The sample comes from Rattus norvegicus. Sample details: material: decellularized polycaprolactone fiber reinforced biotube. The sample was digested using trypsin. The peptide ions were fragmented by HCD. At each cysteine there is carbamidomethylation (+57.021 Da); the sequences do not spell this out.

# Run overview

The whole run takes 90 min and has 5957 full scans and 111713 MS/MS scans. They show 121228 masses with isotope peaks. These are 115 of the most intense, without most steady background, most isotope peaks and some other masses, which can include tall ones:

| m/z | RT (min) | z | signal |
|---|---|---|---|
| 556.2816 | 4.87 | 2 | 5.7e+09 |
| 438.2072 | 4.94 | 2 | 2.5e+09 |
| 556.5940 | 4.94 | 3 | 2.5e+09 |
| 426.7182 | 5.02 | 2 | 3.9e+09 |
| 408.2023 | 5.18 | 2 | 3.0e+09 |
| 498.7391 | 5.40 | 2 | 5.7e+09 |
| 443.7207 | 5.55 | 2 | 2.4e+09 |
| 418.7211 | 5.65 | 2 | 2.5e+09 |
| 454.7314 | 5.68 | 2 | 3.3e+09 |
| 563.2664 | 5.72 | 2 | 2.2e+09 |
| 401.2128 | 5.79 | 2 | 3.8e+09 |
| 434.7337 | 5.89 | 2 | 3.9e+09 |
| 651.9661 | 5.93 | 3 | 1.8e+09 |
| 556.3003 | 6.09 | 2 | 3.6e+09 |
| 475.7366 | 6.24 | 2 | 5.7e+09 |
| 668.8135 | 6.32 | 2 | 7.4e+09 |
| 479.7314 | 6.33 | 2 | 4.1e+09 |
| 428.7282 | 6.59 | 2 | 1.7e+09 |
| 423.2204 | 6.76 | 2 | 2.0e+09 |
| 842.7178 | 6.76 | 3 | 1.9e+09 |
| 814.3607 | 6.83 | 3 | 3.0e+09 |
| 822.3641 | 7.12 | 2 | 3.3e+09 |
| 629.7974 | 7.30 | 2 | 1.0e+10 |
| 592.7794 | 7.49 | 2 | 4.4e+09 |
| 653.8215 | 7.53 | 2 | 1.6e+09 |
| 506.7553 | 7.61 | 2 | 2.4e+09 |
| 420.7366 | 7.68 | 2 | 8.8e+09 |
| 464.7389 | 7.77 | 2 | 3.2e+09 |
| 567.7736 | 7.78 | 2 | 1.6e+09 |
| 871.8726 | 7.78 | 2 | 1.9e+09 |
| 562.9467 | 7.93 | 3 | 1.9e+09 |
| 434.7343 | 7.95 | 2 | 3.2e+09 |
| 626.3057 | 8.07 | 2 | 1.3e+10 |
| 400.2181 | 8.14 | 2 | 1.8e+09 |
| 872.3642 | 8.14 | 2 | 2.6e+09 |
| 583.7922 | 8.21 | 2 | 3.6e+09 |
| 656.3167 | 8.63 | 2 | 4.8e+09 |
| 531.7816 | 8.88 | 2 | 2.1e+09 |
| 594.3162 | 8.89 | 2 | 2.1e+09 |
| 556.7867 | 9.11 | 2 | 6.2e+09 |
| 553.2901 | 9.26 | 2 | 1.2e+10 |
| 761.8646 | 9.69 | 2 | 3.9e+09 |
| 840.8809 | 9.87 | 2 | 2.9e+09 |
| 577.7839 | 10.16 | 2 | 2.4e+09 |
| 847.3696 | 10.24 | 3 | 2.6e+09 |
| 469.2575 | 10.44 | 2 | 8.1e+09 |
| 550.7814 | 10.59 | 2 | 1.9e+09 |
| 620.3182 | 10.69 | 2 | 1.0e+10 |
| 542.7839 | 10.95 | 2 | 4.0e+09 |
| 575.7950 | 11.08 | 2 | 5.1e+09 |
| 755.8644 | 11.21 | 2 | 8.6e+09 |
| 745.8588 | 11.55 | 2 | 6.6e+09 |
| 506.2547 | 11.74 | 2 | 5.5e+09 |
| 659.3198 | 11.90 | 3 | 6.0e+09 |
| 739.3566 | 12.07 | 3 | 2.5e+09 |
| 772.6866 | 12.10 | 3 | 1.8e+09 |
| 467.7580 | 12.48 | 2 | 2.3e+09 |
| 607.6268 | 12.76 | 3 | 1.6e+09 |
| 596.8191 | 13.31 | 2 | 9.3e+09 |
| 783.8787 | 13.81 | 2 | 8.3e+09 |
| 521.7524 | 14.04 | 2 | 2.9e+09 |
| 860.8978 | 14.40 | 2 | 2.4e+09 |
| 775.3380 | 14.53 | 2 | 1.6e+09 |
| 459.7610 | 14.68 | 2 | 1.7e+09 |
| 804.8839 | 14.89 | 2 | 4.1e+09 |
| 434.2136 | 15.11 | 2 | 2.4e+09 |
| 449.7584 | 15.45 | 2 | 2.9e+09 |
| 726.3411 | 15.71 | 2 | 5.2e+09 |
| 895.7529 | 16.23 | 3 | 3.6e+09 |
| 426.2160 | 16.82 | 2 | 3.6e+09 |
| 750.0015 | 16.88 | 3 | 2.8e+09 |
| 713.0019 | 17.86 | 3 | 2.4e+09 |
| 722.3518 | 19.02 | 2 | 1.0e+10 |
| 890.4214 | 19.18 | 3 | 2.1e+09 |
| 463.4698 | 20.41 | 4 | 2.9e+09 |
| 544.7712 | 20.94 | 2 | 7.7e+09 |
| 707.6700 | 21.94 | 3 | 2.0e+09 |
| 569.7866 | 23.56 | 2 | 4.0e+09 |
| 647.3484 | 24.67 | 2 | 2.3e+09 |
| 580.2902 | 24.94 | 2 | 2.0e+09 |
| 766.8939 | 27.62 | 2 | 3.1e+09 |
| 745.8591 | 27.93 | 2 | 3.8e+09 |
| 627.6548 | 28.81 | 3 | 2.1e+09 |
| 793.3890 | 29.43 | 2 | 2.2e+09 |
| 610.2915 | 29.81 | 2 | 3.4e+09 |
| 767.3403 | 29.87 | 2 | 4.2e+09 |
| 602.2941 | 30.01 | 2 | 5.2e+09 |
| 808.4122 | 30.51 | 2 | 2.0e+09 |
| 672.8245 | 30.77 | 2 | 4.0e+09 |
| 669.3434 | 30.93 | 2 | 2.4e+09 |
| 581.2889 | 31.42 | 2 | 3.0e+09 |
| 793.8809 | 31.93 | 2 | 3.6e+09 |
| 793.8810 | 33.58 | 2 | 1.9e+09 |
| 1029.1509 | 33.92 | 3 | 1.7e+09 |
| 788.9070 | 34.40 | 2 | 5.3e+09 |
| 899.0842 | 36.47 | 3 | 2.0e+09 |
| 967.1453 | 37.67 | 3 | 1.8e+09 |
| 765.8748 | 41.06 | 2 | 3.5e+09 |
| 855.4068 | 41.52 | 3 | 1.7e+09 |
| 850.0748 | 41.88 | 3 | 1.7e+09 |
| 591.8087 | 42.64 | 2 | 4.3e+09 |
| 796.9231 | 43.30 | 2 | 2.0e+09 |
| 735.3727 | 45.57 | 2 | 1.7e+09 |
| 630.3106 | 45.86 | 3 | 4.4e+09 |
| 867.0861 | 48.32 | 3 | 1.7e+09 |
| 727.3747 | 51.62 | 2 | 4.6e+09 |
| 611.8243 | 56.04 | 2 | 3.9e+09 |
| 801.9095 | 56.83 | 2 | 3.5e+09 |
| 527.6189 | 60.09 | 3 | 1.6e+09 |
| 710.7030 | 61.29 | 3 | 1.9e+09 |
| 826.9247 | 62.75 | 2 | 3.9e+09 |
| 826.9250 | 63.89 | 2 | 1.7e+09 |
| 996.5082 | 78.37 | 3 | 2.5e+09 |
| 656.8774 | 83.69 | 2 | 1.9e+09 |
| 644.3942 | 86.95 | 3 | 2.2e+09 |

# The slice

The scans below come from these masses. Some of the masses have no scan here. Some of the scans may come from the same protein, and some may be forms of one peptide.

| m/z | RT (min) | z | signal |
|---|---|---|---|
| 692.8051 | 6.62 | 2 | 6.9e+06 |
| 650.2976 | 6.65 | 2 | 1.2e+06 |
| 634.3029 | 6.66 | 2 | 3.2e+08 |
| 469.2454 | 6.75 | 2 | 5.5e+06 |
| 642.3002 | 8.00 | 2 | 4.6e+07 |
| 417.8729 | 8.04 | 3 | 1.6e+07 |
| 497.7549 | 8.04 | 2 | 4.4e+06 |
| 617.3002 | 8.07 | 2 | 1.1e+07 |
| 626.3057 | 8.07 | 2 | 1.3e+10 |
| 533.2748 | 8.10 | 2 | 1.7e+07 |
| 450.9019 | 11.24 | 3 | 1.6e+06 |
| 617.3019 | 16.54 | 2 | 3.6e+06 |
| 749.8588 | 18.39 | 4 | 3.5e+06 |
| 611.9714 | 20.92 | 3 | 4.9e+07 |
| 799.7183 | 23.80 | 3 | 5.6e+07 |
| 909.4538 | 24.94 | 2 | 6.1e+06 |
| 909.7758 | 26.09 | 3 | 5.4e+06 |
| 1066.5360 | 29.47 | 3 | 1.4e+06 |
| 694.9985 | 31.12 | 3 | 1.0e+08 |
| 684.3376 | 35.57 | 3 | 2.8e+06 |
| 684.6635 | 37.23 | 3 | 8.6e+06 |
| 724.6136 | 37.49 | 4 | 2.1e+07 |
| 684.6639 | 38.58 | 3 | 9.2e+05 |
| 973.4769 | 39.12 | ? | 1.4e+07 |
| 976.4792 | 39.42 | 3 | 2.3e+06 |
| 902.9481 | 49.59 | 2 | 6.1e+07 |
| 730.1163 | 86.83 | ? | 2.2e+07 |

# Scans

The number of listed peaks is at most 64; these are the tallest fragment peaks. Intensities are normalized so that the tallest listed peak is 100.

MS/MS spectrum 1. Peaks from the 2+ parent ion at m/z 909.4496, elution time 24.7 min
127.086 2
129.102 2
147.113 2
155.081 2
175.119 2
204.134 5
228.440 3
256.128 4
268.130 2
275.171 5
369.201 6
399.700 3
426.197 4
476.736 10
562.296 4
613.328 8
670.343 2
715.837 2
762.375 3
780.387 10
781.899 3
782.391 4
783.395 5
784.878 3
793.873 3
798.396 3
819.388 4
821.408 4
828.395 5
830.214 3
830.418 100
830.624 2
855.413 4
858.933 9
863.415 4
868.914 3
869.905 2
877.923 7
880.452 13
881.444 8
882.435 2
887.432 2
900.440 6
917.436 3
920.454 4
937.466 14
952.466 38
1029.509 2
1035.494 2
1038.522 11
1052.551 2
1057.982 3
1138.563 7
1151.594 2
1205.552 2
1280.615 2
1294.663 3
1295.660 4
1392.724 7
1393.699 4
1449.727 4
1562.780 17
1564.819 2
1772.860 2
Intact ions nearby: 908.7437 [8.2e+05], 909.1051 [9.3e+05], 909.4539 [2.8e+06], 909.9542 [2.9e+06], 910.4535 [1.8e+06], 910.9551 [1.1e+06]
Plausible peptides:
- TGPP[Oxidation]GPSGITGPP[Oxidation]GPP[Oxidation]GAAGK: less likely
From: Collagen alpha-2(I) chain (Col1a2, P02466), if the peptide is right
What each peak is: 147.113 is y1 +K; 204.134 is y2 +G; 275.171 is y3 +A; 613.328 is y7; 670.343 is y8 +G; 783.395 is y9 +P[Oxidation]; 880.452 is y10 +P; 937.466 is y11 +G; 1038.522 is y12 +T; 1151.594 is y13 +I; 1295.660 is y15 +SG; 1392.724 is y16 +P; 1449.727 is y17 +G; 1562.780 is y18 +P[Oxidation]; 781.899 is y18^2+; 830.418 is y19^2+ +P; 858.933 is y20^2+ +G; 256.128 is b3 +TGP; 426.197 is b5 +P[Oxidation]G; 780.387 is b9; 881.444 is b10 +T; 1035.494 is b12 +GP; 129.102 is y1-H2O; 821.408 is y19-H2O^2+; 762.375 is b9-H2O; 863.415 is b10-H2O; 920.454 is b11-H2O; 900.440 is precursor-H2O^2+; 127.086 is int GP-CO; 155.081 is int GP; 268.130 is int GPP[Oxidation]

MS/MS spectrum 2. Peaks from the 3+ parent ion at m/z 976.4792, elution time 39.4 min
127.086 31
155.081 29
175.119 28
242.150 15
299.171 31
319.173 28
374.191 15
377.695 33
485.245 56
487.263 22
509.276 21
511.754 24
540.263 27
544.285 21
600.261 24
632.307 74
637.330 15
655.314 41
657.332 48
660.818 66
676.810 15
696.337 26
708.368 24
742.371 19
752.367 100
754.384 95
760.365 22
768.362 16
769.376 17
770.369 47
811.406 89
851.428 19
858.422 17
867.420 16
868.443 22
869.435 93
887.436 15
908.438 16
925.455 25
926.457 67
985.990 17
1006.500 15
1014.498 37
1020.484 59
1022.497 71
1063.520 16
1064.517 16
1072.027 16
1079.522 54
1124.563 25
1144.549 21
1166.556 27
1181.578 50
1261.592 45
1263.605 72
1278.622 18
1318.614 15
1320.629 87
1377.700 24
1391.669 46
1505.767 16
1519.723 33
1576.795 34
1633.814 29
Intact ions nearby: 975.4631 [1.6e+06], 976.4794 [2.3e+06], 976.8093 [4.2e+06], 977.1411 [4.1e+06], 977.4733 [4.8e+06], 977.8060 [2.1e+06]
Plausible peptides: no confident match

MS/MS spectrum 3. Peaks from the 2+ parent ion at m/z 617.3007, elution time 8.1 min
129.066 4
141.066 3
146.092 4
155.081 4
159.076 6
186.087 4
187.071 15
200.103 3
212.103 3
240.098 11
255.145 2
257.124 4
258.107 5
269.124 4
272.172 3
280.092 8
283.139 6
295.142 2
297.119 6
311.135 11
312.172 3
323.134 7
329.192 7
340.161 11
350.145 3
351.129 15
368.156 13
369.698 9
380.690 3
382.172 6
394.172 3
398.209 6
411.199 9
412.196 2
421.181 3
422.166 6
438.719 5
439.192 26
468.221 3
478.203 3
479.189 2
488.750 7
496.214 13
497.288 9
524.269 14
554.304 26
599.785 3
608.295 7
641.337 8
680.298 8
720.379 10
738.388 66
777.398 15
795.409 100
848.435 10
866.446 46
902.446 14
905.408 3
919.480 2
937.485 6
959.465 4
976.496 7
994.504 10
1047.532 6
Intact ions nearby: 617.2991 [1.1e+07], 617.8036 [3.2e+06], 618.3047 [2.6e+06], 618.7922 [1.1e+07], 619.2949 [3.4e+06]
Plausible peptides: unknown

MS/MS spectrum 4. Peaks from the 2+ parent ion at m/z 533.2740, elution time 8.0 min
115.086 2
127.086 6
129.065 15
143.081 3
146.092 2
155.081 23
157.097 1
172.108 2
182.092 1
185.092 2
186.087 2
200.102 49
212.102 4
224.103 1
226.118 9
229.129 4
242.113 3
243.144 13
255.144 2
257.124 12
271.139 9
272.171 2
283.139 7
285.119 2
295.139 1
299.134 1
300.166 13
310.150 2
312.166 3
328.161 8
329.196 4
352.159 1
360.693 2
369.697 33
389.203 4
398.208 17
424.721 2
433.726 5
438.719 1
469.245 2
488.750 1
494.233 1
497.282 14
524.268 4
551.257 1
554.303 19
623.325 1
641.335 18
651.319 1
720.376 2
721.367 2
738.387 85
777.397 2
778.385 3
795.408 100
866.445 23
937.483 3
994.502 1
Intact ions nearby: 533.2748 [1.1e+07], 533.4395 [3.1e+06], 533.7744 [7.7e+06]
Plausible peptides:
- AGAAGPSGPAGPR: almost certain
From: Collagen alpha-2(I) chain (Col1a2, P02466)
What each peak is: 272.171 is y2 +PR; 329.196 is y3 +G; 497.282 is y5 +PA; 554.303 is y6 +G; 641.335 is y7 +S; 738.387 is y8 +P; 369.697 is y8^2+; 795.408 is y9 +G; 398.208 is y9^2+; 866.445 is y10 +A; 433.726 is y10^2+; 937.483 is y11 +A; 469.245 is y11^2+; 994.502 is y12 +G; 129.065 is b2 +AG; 200.102 is b3 +A; 271.139 is b4 +A; 328.161 is b5 +G; 255.144 is y2-NH3; 312.166 is y3-NH3; 623.325 is y7-H2O; 720.376 is y8-H2O; 721.367 is y8-NH3; 360.693 is y8-H2O^2+; 777.397 is y9-H2O; 778.385 is y9-NH3; 389.203 is y9-H2O^2+; 424.721 is y10-H2O^2+; 488.750 is y12-H2O^2+; 182.092 is b3-H2O; 310.150 is b5-H2O; 494.233 is b7-H2O; 551.257 is b8-H2O; 172.108 is a3; 243.144 is a4; 300.166 is a5; 524.268 is precursor-H2O^2+; 115.086 is int AA-CO; 127.086 is int GP-CO; 143.081 is int AA; 155.081 is int GP; 157.097 is int PS-CO; 185.092 is int PS; 224.103 is int GPS-H2O; 226.118 is int AGP; 242.113 is int GPS; 257.124 is int GAAG; 283.139 is int GPAG; 299.134 is int GPSG

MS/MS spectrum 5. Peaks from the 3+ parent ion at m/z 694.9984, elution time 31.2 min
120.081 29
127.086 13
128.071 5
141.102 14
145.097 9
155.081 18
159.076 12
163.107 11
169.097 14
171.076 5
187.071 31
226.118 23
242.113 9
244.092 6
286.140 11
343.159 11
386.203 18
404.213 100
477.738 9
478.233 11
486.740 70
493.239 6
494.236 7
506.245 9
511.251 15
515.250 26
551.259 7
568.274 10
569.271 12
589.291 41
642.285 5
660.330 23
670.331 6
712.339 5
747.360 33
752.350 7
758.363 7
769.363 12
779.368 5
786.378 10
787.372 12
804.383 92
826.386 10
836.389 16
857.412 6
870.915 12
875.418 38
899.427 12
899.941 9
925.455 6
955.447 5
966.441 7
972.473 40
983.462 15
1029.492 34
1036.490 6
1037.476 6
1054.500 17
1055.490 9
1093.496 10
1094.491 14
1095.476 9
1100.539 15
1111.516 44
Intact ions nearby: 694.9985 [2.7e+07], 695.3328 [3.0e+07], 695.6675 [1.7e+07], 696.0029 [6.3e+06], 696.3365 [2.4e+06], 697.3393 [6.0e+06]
Plausible peptides: no peptide assigned

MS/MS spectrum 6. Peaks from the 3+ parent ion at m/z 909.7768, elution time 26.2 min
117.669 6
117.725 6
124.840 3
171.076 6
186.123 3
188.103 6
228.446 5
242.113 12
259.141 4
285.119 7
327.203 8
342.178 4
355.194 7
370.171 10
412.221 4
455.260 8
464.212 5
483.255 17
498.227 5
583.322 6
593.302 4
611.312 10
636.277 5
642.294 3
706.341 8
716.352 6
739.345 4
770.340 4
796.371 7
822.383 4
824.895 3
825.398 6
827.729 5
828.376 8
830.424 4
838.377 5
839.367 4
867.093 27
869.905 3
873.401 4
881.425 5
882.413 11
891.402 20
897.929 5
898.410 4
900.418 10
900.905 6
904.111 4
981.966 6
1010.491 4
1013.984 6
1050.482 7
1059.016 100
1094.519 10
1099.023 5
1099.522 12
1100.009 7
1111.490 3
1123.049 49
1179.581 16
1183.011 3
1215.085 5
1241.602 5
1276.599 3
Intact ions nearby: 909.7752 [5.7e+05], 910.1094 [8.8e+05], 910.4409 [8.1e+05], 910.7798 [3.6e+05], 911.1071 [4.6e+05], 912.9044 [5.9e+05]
Plausible peptides:
- GAP[Oxidation]GAIGAPGPAGASGDRGEAGAAGPSGPAGPR: about even
From: Collagen alpha-2(I) chain (Col1a2, P02466), if the peptide is right
What each peak is: 897.929 is y21^2+; 981.966 is y23^2+ +PA; 1010.491 is y24^2+ +G; 1059.016 is y25^2+ +P; 1094.519 is y26^2+ +A; 1123.049 is y27^2+ +G; 1179.581 is y28^2+ +I; 1215.085 is y29^2+ +A; 867.093 is y31^3+ +P[Oxidation]G; 242.113 is b3 +GAP[Oxidation]; 370.171 is b5 +GA; 483.255 is b6 +I; 611.312 is b8 +GA; 824.895 is y19-H2O^2+; 825.398 is y19-NH3^2+; 1050.482 is y25-NH3^2+; 593.302 is b8-H2O; 342.178 is a5; 455.260 is a6; 583.322 is a8; 904.111 is precursor-NH3^3+; 171.076 is int P[Oxidation]G; 412.221 is int P[Oxidation]GAIG

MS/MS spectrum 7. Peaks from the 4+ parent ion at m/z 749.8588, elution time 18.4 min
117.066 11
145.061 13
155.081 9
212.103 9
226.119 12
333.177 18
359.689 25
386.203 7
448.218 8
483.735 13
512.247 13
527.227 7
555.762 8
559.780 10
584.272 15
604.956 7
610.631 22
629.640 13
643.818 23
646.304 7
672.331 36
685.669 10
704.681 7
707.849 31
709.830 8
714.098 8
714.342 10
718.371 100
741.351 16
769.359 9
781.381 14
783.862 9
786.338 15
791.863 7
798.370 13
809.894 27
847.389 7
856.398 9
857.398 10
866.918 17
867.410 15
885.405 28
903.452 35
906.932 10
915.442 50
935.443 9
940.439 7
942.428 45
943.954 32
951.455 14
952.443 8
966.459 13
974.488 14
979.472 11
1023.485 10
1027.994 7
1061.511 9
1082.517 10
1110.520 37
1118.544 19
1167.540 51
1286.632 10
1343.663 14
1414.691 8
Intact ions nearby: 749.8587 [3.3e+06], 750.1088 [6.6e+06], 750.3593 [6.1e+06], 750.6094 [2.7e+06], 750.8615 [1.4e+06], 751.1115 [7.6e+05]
Plausible peptides:
- GSP[Oxidation]GERGEVGPAGPNGFAGP[Oxidation]AGSAGQP[Oxidation]GAKGEK: less likely
From: Collagen alpha-2(I) chain (Col1a2, P02466), if the peptide is right
What each peak is: 333.177 is y3 +GEK; 1286.632 is y14; 643.818 is y14^2+; 1343.663 is y15 +G; 672.331 is y15^2+; 1414.691 is y16 +A; 707.849 is y16^2+; 781.381 is y17^2+ +F; 809.894 is y18^2+ +G; 866.918 is y19^2+ +N; 915.442 is y20^2+ +P; 610.631 is y20^3+; 943.954 is y21^2+ +G; 629.640 is y21^3+; 979.472 is y22^2+ +A; 1027.994 is y23^2+ +P; 685.669 is y23^3+; 704.681 is y24^3+ +G; 951.455 is y31^3+; 145.061 is b2 +GS; 786.338 is b8; 885.405 is b9 +V; 942.428 is b10 +G; 1110.520 is b12 +PA; 555.762 is b12^2+; 1167.540 is b13 +G; 584.272 is b13^2+; 791.863 is b17^2+; 906.932 is y20-NH3^2+; 935.443 is y21-NH3^2+; 847.389 is b19-NH3^2+; 117.066 is a2; 1082.517 is a12; 155.081 is int GP; 212.103 is int PN; 226.119 is int GPA; 386.203 is int AKGE

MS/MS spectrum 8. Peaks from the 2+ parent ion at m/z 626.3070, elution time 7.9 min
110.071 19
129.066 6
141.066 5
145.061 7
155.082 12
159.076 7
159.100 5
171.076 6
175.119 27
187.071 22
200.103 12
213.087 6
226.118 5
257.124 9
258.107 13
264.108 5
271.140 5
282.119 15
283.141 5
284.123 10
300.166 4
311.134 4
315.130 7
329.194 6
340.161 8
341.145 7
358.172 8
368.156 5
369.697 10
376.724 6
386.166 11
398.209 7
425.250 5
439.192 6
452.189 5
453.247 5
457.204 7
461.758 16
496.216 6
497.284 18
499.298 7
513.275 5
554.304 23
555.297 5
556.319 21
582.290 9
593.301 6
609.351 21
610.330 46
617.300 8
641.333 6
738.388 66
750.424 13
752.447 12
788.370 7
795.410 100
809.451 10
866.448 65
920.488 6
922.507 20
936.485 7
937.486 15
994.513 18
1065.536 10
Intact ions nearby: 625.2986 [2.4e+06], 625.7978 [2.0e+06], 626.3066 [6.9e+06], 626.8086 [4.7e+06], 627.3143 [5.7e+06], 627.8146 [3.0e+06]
Relative to scan 4, this peptide measures about 186.07 Da heavier. The two peak together, so the shorter may have broken off the longer in the ion source. The peaks in common include scan 4's y7, y8, y8^2+, y9, y9^2+, y10, y11 and y12. Shifted by that mass: that scan's b2 to 315.130 (b4 here), b3 to 386.166 (b5 here), b4 to 457.204 (b6 here).
Plausible peptides:
- GEAGAAGPSGPAGPR: almost certain
From: Collagen alpha-2(I) chain (Col1a2, P02466)
What each peak is: 175.119 is y1 +R; 329.194 is y3 +GP; 497.284 is y5 +PA; 554.304 is y6 +G; 641.333 is y7 +S; 738.388 is y8 +P; 369.697 is y8^2+; 795.410 is y9 +G; 398.209 is y9^2+; 866.448 is y10 +A; 937.486 is y11 +A; 994.513 is y12 +G; 1065.536 is y13 +A; 187.071 is b2 +GE; 258.107 is b3 +A; 315.130 is b4 +G; 386.166 is b5 +A; 457.204 is b6 +A; 368.156 is b5-H2O; 439.192 is b6-H2O; 496.216 is b7-H2O; 159.076 is a2; 358.172 is a5; 617.300 is precursor-H2O^2+; 129.066 is int AG; 145.061 is int SG; 155.082 is int GP; 200.103 is int AGA; 226.118 is int AGP; 257.124 is int GAAG; 271.140 is int AGAA; 283.141 is int GPAG

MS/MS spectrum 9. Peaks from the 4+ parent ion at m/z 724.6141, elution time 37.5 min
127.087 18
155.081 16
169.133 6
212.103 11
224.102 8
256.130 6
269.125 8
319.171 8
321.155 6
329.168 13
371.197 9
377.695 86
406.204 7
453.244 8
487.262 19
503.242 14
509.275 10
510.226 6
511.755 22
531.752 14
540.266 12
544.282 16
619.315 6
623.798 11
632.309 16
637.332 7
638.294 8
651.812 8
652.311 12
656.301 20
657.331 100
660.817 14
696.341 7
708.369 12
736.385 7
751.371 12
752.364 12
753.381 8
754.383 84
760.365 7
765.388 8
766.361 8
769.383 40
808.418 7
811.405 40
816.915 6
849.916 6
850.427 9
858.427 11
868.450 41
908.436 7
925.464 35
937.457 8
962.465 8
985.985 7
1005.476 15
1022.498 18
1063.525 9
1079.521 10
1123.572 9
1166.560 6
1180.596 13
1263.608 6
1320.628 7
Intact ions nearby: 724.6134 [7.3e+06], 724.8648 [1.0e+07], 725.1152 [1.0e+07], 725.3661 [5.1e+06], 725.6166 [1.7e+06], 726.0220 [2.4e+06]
Plausible peptides:
- GP[Oxidation]KGENGIVGPTGPVGAAGPSGPNGPP[Oxidation]GPAGSR: about even
From: Collagen alpha-2(I) chain (Col1a2, P02466), if the peptide is right
What each peak is: 319.171 is y3 +GSR; 487.262 is y5 +PA; 544.282 is y6 +G; 657.331 is y7 +P[Oxidation]; 329.168 is y7^2+; 754.383 is y8 +P; 377.695 is y8^2+; 811.405 is y9 +G; 406.204 is y9^2+; 1022.498 is y11 +PN; 511.755 is y11^2+; 1079.521 is y12 +G; 540.266 is y12^2+; 1166.560 is y13 +S; 1263.608 is y14 +P; 632.309 is y14^2+; 1320.628 is y15 +G; 660.817 is y15^2+; 696.341 is y16^2+ +A; 760.365 is y18^2+ +GA; 858.427 is y20^2+ +PV; 656.301 is b7; 769.383 is b8 +I; 868.450 is b9 +V; 925.464 is b10 +G; 1123.572 is b12 +PT; 1180.596 is b13 +G; 816.915 is b19^2+; 1005.476 is y11-NH3; 503.242 is y11-NH3^2+; 531.752 is y12-NH3^2+; 623.798 is y14-NH3^2+; 651.812 is y15-H2O^2+; 652.311 is y15-NH3^2+; 849.916 is y20-NH3^2+; 638.294 is b7-H2O; 751.371 is b8-H2O; 752.364 is b8-NH3; 908.436 is b10-NH3; 708.369 is b16-H2O^2+; 127.087 is int GP-CO; 155.081 is int GP; 212.103 is int PN; 256.130 is int GPT; 269.125 is int GPN; 453.244 is int PVGAAG; 509.275 is int PTGPVG

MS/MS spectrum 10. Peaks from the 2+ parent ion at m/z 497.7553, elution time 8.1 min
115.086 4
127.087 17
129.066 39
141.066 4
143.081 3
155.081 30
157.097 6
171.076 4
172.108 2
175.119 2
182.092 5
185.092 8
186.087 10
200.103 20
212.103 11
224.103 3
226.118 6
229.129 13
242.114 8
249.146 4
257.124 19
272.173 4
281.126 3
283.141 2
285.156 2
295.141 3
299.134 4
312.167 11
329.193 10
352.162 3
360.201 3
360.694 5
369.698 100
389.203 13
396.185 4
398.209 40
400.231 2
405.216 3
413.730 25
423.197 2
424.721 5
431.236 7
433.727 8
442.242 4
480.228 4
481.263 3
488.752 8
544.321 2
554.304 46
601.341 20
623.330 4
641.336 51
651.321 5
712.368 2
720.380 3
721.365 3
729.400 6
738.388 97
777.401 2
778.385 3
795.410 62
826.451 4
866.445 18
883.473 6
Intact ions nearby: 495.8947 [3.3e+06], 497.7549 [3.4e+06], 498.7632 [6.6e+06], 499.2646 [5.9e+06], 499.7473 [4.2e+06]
Against scan 4, the neutral mass is about 71.04 Da lighter. Recurring here: scan 4's y6, y7, y8, y8^2+, y9, y9^2+, y10 and y10^2+. Shifted by that mass: scan 4's b3 to 129.066 (b2 here), b4 to 200.103 (b3 here), b5 to 257.124 (b4 here).
Plausible peptides:
- GAAGPSGPAGPR: almost certain
From: Collagen alpha-2(I) chain (Col1a2, P02466)
What each peak is: 175.119 is y1 +R; 272.173 is y2 +P; 329.193 is y3 +G; 400.231 is y4 +A; 554.304 is y6 +GP; 641.336 is y7 +S; 738.388 is y8 +P; 369.698 is y8^2+; 795.410 is y9 +G; 398.209 is y9^2+; 866.445 is y10 +A; 433.727 is y10^2+; 129.066 is b2 +GA; 200.103 is b3 +A; 257.124 is b4 +G; 312.167 is y3-NH3; 623.330 is y7-H2O; 720.380 is y8-H2O; 721.365 is y8-NH3; 360.694 is y8-H2O^2+; 777.401 is y9-H2O; 778.385 is y9-NH3; 389.203 is y9-H2O^2+; 424.721 is y10-H2O^2+; 182.092 is b3-H2O; 423.197 is b6-H2O; 172.108 is a3; 229.129 is a4; 488.752 is precursor-H2O^2+; 115.086 is int AA-CO; 127.087 is int GP-CO; 143.081 is int AA; 155.081 is int GP; 157.097 is int PS-CO; 185.092 is int PS; 224.103 is int GPS-H2O; 226.118 is int AGP; 242.114 is int GPS; 283.141 is int GPAG; 299.134 is int GPSG

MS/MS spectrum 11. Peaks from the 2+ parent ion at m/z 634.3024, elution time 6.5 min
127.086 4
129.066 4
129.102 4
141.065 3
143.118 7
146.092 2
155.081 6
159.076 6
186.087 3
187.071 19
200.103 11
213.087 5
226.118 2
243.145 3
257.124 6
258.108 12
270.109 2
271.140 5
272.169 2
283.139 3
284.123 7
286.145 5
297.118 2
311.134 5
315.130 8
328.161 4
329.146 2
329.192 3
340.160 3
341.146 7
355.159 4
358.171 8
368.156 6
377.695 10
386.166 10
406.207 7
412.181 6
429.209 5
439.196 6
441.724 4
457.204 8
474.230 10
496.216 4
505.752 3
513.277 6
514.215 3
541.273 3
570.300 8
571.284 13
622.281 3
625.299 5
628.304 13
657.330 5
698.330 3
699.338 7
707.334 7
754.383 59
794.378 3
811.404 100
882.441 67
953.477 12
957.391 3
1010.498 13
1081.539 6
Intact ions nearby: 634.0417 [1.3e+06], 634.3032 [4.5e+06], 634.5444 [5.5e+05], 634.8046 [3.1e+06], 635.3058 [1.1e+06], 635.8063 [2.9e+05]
Plausible peptides:
- GEAGAAGPSGP[Oxidation]AGPR: about even
- GEAGAAGPSGPAGP[Oxidation]R: less likely
Positional isomers that this scan does not fully resolve.
From: Collagen alpha-2(I) chain (Col1a2, P02466), if the peptide is right
What each peak is (top candidate): 272.169 is y2 +PR; 329.192 is y3 +G; 513.277 is y5 +P[Oxidation]A; 570.300 is y6 +G; 657.330 is y7 +S; 754.383 is y8 +P; 377.695 is y8^2+; 811.404 is y9 +G; 406.207 is y9^2+; 882.441 is y10 +A; 441.724 is y10^2+; 953.477 is y11 +A; 1010.498 is y12 +G; 505.752 is y12^2+; 1081.539 is y13 +A; 541.273 is y13^2+; 187.071 is b2 +GE; 258.108 is b3 +A; 315.130 is b4 +G; 386.166 is b5 +A; 457.204 is b6 +A; 794.378 is y9-NH3; 297.118 is b4-H2O; 368.156 is b5-H2O; 439.196 is b6-H2O; 496.216 is b7-H2O; 159.076 is a2; 358.171 is a5; 429.209 is a6; 625.299 is precursor-H2O^2+; 127.086 is int GP-CO; 129.066 is int AG; 155.081 is int GP; 200.103 is int AGA; 226.118 is int AGP; 257.124 is int GAAG; 271.140 is int AGAA; 329.146 is int EAGA; 355.159 is int PSGP[Oxidation]

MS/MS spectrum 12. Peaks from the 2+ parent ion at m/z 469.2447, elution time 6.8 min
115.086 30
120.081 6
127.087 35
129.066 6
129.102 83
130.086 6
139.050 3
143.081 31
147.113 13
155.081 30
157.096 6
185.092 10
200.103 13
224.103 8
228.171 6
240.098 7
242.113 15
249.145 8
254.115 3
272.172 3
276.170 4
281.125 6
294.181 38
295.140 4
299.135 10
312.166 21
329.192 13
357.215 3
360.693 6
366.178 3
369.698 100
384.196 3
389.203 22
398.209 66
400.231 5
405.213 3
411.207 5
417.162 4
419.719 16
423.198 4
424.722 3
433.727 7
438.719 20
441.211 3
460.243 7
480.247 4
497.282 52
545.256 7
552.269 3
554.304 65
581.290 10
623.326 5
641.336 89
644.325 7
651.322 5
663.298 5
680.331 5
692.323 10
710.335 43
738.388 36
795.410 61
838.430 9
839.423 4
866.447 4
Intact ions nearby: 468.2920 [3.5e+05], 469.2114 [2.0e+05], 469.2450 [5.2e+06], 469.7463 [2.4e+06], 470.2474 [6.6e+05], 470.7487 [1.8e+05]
Against scan 10, this peptide measures about 57.02 Da lighter. Shared peaks include scan 10's y6, y7, y8, y8^2+, y9, y9^2+, y10 and y10^2+. Moved by the same mass: scan 10's b3 to 143.081 (b2 here), b4 to 200.103 (b3 here).
Plausible peptides:
- AAGPSGPAGPR: almost certain
From: Collagen alpha-2(I) chain (Col1a2, P02466)
What each peak is: 272.172 is y2 +PR; 329.192 is y3 +G; 400.231 is y4 +A; 497.282 is y5 +P; 249.145 is y5^2+; 554.304 is y6 +G; 641.336 is y7 +S; 738.388 is y8 +P; 369.698 is y8^2+; 795.410 is y9 +G; 398.209 is y9^2+; 866.447 is y10 +A; 433.727 is y10^2+; 143.081 is b2 +AA; 200.103 is b3 +G; 441.211 is b6 +PSG; 312.166 is y3-NH3; 623.326 is y7-H2O; 360.693 is y8-H2O^2+; 389.203 is y9-H2O^2+; 424.722 is y10-H2O^2+; 366.178 is b5-H2O; 423.198 is b6-H2O; 115.086 is a2; 460.243 is precursor-H2O^2+; 127.087 is int GP-CO; 129.066 is int AG; 155.081 is int GP; 157.096 is int PS-CO; 185.092 is int PS; 224.103 is int GPS-H2O; 242.113 is int GPS; 299.135 is int GPSG

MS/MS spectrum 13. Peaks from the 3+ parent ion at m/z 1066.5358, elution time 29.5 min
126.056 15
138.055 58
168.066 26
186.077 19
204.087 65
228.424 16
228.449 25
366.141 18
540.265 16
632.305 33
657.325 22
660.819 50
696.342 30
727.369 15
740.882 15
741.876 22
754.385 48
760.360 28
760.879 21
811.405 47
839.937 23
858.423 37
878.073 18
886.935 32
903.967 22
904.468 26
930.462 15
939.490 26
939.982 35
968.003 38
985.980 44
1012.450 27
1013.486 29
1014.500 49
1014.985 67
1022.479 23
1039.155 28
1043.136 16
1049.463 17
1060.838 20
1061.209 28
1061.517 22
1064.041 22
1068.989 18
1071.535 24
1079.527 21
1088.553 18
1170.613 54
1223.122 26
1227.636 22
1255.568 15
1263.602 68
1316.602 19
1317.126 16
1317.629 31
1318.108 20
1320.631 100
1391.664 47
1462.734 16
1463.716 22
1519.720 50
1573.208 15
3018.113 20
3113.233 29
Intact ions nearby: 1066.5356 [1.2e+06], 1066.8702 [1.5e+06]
Plausible peptides:
- GTKGP[Oxidation]KGENGIVGP[Oxidation]TGPVGAAGPSGPNGPP[Oxidation]GPAGSR: less likely
From: Collagen alpha-2(I) chain (Col1a2, P02466), if the peptide is right
What each peak is: 657.325 is y7; 754.385 is y8 +P; 811.405 is y9 +G; 1079.527 is y12 +GPN; 540.265 is y12^2+; 1263.602 is y14 +PS; 632.305 is y14^2+; 1320.631 is y15 +G; 660.819 is y15^2+; 1391.664 is y16 +A; 696.342 is y16^2+; 1519.720 is y18 +GA; 760.360 is y18^2+; 858.423 is y20^2+ +PV; 886.935 is y21^2+ +G; 1022.479 is y24^2+ +GP[Oxidation]T; 741.876 is b16^2+; 839.937 is b18^2+ +PV; 903.967 is b20^2+ +GA; 939.490 is b21^2+ +A; 968.003 is b22^2+ +G; 1088.553 is b25^2+ +PSG; 1061.517 is y12-H2O; 1013.486 is y24-H2O^2+; 904.468 is b20^2+ isotope

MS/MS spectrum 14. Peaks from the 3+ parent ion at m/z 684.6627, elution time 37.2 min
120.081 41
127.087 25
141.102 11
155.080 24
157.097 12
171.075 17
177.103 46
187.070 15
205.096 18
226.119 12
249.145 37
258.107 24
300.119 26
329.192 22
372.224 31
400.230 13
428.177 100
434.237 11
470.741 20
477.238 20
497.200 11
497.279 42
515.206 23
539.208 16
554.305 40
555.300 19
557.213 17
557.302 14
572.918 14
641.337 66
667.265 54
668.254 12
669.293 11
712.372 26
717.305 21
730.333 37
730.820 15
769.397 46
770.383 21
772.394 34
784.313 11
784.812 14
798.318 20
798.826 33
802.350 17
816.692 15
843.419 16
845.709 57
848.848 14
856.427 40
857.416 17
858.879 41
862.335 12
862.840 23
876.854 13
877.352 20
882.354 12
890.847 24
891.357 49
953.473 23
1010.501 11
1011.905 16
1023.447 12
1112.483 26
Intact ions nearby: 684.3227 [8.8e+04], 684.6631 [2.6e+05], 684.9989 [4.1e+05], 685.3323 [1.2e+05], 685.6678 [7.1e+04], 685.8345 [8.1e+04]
Plausible peptides:
- GEVGPAGPN[Deamidated]GFAGPAGSAGQPGAK: more likely than not
From: Collagen alpha-2(I) chain (Col1a2, P02466), if the peptide is right
What each peak is: 372.224 is y4; 557.302 is y6 +GQ; 772.394 is y9 +GSA; 843.419 is y10 +A; 470.741 is y11^2+ +P; 187.070 is b2 +GE; 1112.483 is b13; 120.081 is Imm-F

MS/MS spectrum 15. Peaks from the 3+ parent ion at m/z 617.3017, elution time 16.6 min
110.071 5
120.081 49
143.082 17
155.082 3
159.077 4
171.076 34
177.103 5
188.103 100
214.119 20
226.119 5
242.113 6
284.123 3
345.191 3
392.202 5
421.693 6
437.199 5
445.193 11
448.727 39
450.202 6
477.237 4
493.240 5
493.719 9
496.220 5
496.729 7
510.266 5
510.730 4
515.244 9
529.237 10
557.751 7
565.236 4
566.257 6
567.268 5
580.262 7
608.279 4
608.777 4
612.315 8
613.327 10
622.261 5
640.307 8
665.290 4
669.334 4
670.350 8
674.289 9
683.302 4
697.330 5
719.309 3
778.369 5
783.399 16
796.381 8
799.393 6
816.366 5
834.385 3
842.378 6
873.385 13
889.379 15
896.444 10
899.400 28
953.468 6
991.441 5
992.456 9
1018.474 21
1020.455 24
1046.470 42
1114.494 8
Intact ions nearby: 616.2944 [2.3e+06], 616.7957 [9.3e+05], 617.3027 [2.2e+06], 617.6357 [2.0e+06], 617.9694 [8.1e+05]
Plausible peptides:
- TGP[Oxidation]P[Oxidation]GPSGITGP[Oxidation]P[Oxidation]GPP[Oxidation]GAAGK: less likely
- TGPP[Oxidation]GP[Oxidation]SGITGP[Oxidation]P[Oxidation]GPP[Oxidation]GAAGK: less likely
Positional isomers that this scan does not fully resolve.
From: Collagen alpha-2(I) chain (Col1a2, P02466), if the peptide is right
What each peak is (top candidate): 613.327 is y7; 670.350 is y8 +G; 783.399 is y9 +P[Oxidation]; 392.202 is y9^2+; 896.444 is y10 +P[Oxidation]; 448.727 is y10^2+; 953.468 is y11 +G; 477.237 is y11^2+; 159.077 is b2 +TG; 683.302 is b8; 796.381 is b9 +I; 665.290 is b8-H2O; 778.369 is b9-H2O

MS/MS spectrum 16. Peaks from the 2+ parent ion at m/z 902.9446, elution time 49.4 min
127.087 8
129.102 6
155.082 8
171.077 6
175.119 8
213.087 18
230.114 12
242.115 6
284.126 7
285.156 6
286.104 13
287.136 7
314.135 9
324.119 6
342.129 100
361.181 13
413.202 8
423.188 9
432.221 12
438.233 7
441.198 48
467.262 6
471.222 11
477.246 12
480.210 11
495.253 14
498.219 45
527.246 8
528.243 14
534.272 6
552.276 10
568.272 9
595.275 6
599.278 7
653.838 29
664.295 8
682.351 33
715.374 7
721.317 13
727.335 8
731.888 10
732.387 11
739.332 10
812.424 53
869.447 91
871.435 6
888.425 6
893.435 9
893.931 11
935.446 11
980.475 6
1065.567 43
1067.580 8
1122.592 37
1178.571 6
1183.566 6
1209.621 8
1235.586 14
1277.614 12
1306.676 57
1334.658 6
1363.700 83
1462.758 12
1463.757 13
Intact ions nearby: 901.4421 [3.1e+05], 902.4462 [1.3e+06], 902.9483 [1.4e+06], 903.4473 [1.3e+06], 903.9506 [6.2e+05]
Plausible peptides:
- GENGIVGPTGPVGAAGPSGPN: highly likely
From: Collagen alpha-2(I) chain (Col1a2, P02466)
What each peak is: 230.114 is y2 +PN; 287.136 is y3 +G; 528.243 is y6 +GPS; 599.278 is y7 +A; 727.335 is y9 +GA; 980.475 is y12 +GPV; 1178.571 is y14 +PT; 1235.586 is y15 +G; 471.222 is b5; 1334.658 is b16; 213.087 is y2-NH3; 552.276 is b6-H2O; 1306.676 is a16; 893.931 is precursor-H2O^2+

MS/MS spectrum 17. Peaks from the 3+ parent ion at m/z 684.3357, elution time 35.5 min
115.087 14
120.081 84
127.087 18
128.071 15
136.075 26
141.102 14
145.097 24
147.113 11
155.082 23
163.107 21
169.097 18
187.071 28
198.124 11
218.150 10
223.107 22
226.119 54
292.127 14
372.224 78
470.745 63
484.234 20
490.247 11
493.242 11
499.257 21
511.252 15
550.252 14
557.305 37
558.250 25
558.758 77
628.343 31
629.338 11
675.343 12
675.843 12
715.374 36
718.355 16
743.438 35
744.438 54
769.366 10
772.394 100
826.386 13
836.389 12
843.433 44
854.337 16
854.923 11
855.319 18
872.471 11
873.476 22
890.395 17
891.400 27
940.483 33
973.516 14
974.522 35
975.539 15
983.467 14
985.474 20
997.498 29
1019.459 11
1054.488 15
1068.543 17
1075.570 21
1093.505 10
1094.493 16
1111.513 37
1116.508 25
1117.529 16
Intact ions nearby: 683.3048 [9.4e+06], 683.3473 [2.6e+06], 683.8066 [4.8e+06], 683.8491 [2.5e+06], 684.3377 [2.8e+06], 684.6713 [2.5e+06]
Plausible peptides:
- GEVGPAGPNGFAGPAGSAGQPGAK: almost certain
From: Collagen alpha-2(I) chain (Col1a2, P02466)
What each peak is: 147.113 is y1 +K; 218.150 is y2 +A; 372.224 is y4 +PG; 557.305 is y6 +GQ; 628.343 is y7 +A; 715.374 is y8 +S; 772.394 is y9 +G; 843.433 is y10 +A; 940.483 is y11 +P; 470.745 is y11^2+; 997.498 is y12 +G; 499.257 is y12^2+; 1068.543 is y13 +A; 854.923 is y20^2+; 187.071 is b2 +GE; 511.252 is b6; 836.389 is b10; 983.467 is b11 +F; 1054.488 is b12 +A; 1111.513 is b13 +G; 490.247 is y12-H2O^2+; 493.242 is b6-H2O; 1093.505 is b13-H2O; 1094.493 is b13-NH3; 127.087 is int GP-CO; 141.102 is int PA-CO; 155.082 is int GP; 169.097 is int PA; 198.124 is int QP-CO; 226.119 is int QP; 120.081 is Imm-F

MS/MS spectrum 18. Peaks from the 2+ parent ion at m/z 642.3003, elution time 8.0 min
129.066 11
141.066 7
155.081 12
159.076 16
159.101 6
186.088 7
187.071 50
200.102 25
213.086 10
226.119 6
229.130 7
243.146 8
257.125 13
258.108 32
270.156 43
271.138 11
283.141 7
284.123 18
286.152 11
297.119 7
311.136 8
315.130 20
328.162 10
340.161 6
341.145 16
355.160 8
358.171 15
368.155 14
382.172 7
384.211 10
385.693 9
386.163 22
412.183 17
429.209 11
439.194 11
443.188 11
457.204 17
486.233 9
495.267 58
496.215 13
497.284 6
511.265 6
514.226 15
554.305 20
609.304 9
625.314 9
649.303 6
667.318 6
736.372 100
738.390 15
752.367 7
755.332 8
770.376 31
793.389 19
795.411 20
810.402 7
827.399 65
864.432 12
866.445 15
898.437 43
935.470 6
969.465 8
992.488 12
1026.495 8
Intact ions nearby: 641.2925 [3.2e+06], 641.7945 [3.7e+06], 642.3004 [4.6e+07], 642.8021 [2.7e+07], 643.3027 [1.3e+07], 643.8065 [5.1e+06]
Relative to scan 8, the neutral mass is about 31.99 Da heavier. The peaks in common include that scan's b2, b3, b4, b5 and b6. Moved by the same mass, divided by the ion's charge: that scan's y8 to 770.376, y8^2+ to 385.693, y9 to 827.399, y10 to 898.437, y11 to 969.465.
Plausible peptides:
- GEAGAAGPSGP[Oxidation]AGP[Oxidation]R: about even
- GEAGAAGP[Oxidation]SGPAGP[Oxidation]R: less likely
Positional isomers that this scan does not fully resolve.
From: Collagen alpha-2(I) chain (Col1a2, P02466), if the peptide is right
What each peak is (top candidate): 770.376 is y8; 385.693 is y8^2+; 827.399 is y9 +G; 898.437 is y10 +A; 969.465 is y11 +A; 1026.495 is y12 +G; 187.071 is b2 +GE; 258.108 is b3 +A; 315.130 is b4 +G; 386.163 is b5 +A; 457.204 is b6 +A; 514.226 is b7 +G; 755.332 is b10 +PSG; 270.156 is y2-H2O; 271.138 is y2-NH3; 328.162 is y3-NH3; 752.367 is y8-H2O; 297.119 is b4-H2O; 368.155 is b5-H2O; 439.194 is b6-H2O; 496.215 is b7-H2O; 159.076 is a2; 358.171 is a5; 429.209 is a6; 486.233 is a7; 200.102 is int AGA; 226.119 is int AGP; 257.125 is int GAAG; 355.160 is int PSGP[Oxidation]

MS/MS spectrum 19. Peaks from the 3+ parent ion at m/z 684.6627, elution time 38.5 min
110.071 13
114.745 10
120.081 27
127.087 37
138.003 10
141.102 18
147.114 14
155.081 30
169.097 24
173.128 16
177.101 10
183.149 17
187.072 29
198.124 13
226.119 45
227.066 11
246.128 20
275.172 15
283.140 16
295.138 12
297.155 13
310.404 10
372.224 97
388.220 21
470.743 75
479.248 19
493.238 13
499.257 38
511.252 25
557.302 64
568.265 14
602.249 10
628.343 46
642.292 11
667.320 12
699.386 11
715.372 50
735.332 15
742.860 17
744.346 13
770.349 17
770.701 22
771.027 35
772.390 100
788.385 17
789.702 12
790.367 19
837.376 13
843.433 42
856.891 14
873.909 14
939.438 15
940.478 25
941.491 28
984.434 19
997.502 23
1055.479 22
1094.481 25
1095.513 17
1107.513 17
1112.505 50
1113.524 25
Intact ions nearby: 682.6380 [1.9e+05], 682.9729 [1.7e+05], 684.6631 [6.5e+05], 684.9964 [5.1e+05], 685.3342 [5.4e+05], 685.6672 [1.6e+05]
Relative to scan 17, this peptide measures about 0.98 Da heavier. Shared peaks include that scan's y7, y8, y9, y10, y11, y11^2+, y12 and y12^2+. Shifted by that mass: scan 17's b10 to 837.376, b11 to 984.434, b12 to 1055.479, b13 to 1112.505.
Plausible peptides:
- GEVGPAGPN[Deamidated]GFAGPAGSAGQPGAK: highly likely
From: Collagen alpha-2(I) chain (Col1a2, P02466)
What each peak is: 147.114 is y1 +K; 275.172 is y3 +GA; 372.224 is y4 +P; 557.302 is y6 +GQ; 628.343 is y7 +A; 715.372 is y8 +S; 772.390 is y9 +G; 843.433 is y10 +A; 940.478 is y11 +P; 470.743 is y11^2+; 997.502 is y12 +G; 499.257 is y12^2+; 742.860 is y17^2+; 187.072 is b2 +GE; 511.252 is b6; 568.265 is b7 +G; 837.376 is b10 +PN[Deamidated]G; 984.434 is b11 +F; 1055.479 is b12 +A; 1112.505 is b13 +G; 493.238 is b6-H2O; 1094.481 is b13-H2O; 127.087 is int GP-CO; 141.102 is int PA-CO; 155.081 is int GP; 169.097 is int PA; 198.124 is int QP-CO; 226.119 is int QP; 283.140 is int GQP; 297.155 is int AGPA; 120.081 is Imm-F

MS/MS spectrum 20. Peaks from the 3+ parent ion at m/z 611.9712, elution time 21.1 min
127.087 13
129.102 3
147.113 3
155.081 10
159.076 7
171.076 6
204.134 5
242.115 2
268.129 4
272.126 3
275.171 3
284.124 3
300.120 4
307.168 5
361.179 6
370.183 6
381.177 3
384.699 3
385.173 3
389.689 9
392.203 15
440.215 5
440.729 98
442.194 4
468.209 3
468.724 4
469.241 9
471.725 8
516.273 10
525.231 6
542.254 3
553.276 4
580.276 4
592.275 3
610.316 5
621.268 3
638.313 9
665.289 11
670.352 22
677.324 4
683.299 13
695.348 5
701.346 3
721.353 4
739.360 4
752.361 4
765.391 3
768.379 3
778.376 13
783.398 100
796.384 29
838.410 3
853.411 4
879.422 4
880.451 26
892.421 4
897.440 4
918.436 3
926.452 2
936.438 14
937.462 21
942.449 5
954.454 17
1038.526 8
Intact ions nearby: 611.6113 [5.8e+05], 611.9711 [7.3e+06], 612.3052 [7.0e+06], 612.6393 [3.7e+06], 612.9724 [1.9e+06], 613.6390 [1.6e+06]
Plausible peptides:
- TGP[Oxidation]P[Oxidation]GPSGITGPP[Oxidation]GPP[Oxidation]GAAGK: more likely than not
From: Collagen alpha-2(I) chain (Col1a2, P02466), if the peptide is right
What each peak is: 147.113 is y1 +K; 204.134 is y2 +G; 275.171 is y3 +A; 516.273 is y6 +P[Oxidation]GA; 307.168 is y7^2+ +P; 670.352 is y8 +G; 783.398 is y9 +P[Oxidation]; 392.203 is y9^2+; 880.451 is y10 +P; 440.729 is y10^2+; 469.241 is y11^2+ +G; 1038.526 is y12 +T; 838.410 is y19^2+; 159.076 is b2 +TG; 272.126 is b3 +P[Oxidation]; 385.173 is b4 +P[Oxidation]; 442.194 is b5 +G; 683.299 is b8 +PSG; 796.384 is b9 +I; 897.440 is b10 +T; 954.454 is b11 +G; 129.102 is y1-H2O; 665.289 is b8-H2O; 778.376 is b9-H2O; 879.422 is b10-H2O; 936.438 is b11-H2O; 926.452 is a11; 127.087 is int GP-CO; 155.081 is int GP; 171.076 is int GP[Oxidation]; 242.115 is int GPS; 268.129 is int P[Oxidation]GP; 284.124 is int GP[Oxidation]P[Oxidation]; 381.177 is int P[Oxidation]P[Oxidation]GP; 468.209 is int P[Oxidation]P[Oxidation]GPS; 525.231 is int P[Oxidation]P[Oxidation]GPSG

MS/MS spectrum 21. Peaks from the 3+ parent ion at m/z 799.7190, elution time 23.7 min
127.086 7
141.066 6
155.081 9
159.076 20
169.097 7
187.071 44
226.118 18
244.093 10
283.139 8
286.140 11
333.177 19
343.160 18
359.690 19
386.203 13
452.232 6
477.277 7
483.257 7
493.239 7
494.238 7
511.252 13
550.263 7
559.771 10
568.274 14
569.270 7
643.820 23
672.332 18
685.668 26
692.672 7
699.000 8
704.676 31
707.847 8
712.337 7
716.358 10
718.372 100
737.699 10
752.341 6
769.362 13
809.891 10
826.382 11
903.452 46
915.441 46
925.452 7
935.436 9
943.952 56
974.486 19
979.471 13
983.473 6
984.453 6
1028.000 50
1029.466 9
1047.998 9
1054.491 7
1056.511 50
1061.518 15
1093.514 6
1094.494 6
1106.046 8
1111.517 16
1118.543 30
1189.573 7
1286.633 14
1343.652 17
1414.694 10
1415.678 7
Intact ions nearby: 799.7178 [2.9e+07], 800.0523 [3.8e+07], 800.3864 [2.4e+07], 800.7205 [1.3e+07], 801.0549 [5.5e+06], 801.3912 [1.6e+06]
Plausible peptides: no peptide assigned

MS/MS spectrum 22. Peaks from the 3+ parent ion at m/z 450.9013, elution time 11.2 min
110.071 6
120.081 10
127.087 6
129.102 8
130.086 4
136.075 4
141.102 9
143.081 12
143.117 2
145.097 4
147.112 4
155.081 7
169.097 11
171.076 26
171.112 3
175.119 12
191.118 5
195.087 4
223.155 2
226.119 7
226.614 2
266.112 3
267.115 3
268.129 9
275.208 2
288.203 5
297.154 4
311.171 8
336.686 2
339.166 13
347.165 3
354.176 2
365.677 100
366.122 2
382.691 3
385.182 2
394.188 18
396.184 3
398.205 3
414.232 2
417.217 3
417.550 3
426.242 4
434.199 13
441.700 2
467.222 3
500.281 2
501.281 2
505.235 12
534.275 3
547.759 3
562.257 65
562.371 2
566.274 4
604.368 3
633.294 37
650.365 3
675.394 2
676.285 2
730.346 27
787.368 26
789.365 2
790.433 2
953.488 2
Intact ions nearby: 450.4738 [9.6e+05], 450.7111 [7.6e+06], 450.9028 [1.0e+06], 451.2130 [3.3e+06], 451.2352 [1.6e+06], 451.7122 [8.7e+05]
Plausible peptides:
- PGAIGAPGPAGASGDR: highly likely
From: Collagen alpha-2(I) chain (Col1a2, P02466)
What each peak is: 175.119 is y1 +R; 347.165 is y3 +GD; 434.199 is y4 +S; 505.235 is y5 +A; 562.257 is y6 +G; 633.294 is y7 +A; 730.346 is y8 +P; 365.677 is y8^2+; 787.368 is y9 +G; 394.188 is y9^2+; 155.081 is b2 +PG; 226.119 is b3 +A; 385.182 is y9-H2O^2+; 127.087 is a2; 141.102 is int AP-CO; 143.117 is int IG-CO; 169.097 is int AP; 171.112 is int IG; 297.154 is int PAGA

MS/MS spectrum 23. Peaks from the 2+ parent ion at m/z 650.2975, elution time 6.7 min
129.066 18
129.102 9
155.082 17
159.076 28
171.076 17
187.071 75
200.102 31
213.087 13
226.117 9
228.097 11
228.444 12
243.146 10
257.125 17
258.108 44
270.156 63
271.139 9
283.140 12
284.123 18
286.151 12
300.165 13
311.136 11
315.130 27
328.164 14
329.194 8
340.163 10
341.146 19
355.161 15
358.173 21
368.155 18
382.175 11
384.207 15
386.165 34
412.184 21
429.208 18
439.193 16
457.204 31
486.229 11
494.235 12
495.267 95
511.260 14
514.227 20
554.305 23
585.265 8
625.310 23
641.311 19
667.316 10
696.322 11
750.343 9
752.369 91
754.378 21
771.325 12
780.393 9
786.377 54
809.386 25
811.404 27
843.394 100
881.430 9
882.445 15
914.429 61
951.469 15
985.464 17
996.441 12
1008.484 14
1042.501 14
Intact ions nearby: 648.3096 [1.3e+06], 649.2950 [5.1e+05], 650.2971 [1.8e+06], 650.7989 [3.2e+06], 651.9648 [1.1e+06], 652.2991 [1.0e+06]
Relative to scan 8, the neutral mass is about 47.98 Da heavier. The peaks in common include that scan's b2, b3, b4, b5 and b6. Shifted by that mass: that scan's y8 to 786.377, y9 to 843.394, y10 to 914.429, y11 to 985.464, y12 to 1042.501.
Plausible peptides:
- GEAGAAGP[Oxidation]SGP[Oxidation]AGP[Oxidation]R: more likely than not
From: Collagen alpha-2(I) chain (Col1a2, P02466), if the peptide is right
What each peak is: 786.377 is y8; 843.394 is y9 +G; 914.429 is y10 +A; 985.464 is y11 +A; 1042.501 is y12 +G; 187.071 is b2 +GE; 258.108 is b3 +A; 315.130 is b4 +G; 386.165 is b5 +A; 457.204 is b6 +A; 514.227 is b7 +G; 771.325 is b10 +P[Oxidation]SG; 270.156 is y2-H2O; 271.139 is y2-NH3; 328.164 is y3-NH3; 368.155 is b5-H2O; 439.193 is b6-H2O; 159.076 is a2; 358.173 is a5; 429.208 is a6; 486.229 is a7; 200.102 is int AGA; 257.125 is int GAAG; 355.161 is int P[Oxidation]AGP[Oxidation]

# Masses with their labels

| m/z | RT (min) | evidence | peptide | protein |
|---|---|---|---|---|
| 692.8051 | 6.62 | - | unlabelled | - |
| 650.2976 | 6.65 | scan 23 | GEAGAAGP[Oxidation]SGP[Oxidation]AGP[Oxidation]R (uncertain) | Col1a2, if the peptide is right |
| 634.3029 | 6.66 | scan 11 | GEAGAAGPSGP[Oxidation]AGPR (only a guess) | Col1a2, if the peptide is right |
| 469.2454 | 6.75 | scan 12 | AAGPSGPAGPR | Col1a2 |
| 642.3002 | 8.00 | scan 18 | GEAGAAGPSGP[Oxidation]AGP[Oxidation]R (uncertain) | Col1a2, if the peptide is right |
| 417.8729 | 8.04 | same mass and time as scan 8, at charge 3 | GEAGAAGPSGPAGPR | Col1a2 |
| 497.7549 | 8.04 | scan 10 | GAAGPSGPAGPR | Col1a2 |
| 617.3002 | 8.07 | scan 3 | unlabelled | - |
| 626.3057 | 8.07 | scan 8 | GEAGAAGPSGPAGPR | Col1a2 |
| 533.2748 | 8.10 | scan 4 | AGAAGPSGPAGPR | Col1a2 |
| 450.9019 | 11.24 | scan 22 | PGAIGAPGPAGASGDR | Col1a2 |
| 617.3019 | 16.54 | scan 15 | TGP[Oxidation]P[Oxidation]GPSGITGP[Oxidation]P[Oxidation]GPP[Oxidation]GAAGK (only a guess) | Col1a2, if the peptide is right |
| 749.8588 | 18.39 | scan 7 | GSP[Oxidation]GERGEVGPAGPNGFAGP[Oxidation]AGSAGQP[Oxidation]GAKGEK (only a guess) | Col1a2, if the peptide is right |
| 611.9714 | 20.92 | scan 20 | TGP[Oxidation]P[Oxidation]GPSGITGPP[Oxidation]GPP[Oxidation]GAAGK (uncertain) | Col1a2, if the peptide is right |
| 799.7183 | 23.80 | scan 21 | unlabelled | - |
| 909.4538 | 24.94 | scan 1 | TGPP[Oxidation]GPSGITGPP[Oxidation]GPP[Oxidation]GAAGK (only a guess) | Col1a2, if the peptide is right |
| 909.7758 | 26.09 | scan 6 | GAP[Oxidation]GAIGAPGPAGASGDRGEAGAAGPSGPAGPR (only a guess) | Col1a2, if the peptide is right |
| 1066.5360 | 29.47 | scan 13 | GTKGP[Oxidation]KGENGIVGP[Oxidation]TGPVGAAGPSGPNGPP[Oxidation]GPAGSR (only a guess) | Col1a2, if the peptide is right |
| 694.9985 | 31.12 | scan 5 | unlabelled | - |
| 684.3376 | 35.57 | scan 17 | GEVGPAGPNGFAGPAGSAGQPGAK | Col1a2 |
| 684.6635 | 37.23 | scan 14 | GEVGPAGPN[Deamidated]GFAGPAGSAGQPGAK (uncertain) | Col1a2, if the peptide is right |
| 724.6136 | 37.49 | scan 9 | GP[Oxidation]KGENGIVGPTGPVGAAGPSGPNGPP[Oxidation]GPAGSR (only a guess) | Col1a2, if the peptide is right |
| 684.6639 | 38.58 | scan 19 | GEVGPAGPN[Deamidated]GFAGPAGSAGQPGAK | Col1a2 |
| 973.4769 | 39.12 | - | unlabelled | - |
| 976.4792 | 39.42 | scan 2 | unlabelled | - |
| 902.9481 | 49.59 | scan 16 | GENGIVGPTGPVGAAGPSGPN | Col1a2 |
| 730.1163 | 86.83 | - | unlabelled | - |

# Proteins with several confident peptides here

- Scans 4, 8, 10, 12, 16, 17, 19 and 22: 7 peptides of Collagen alpha-2(I) chain (Col1a2, P02466). These scans cover residues 684-714, 721-744 and 754-774 of its 1372 residues. Scans 1, 6, 7, 9, 11, 13, 14, 15, 18, 20 and 23 may belong here too.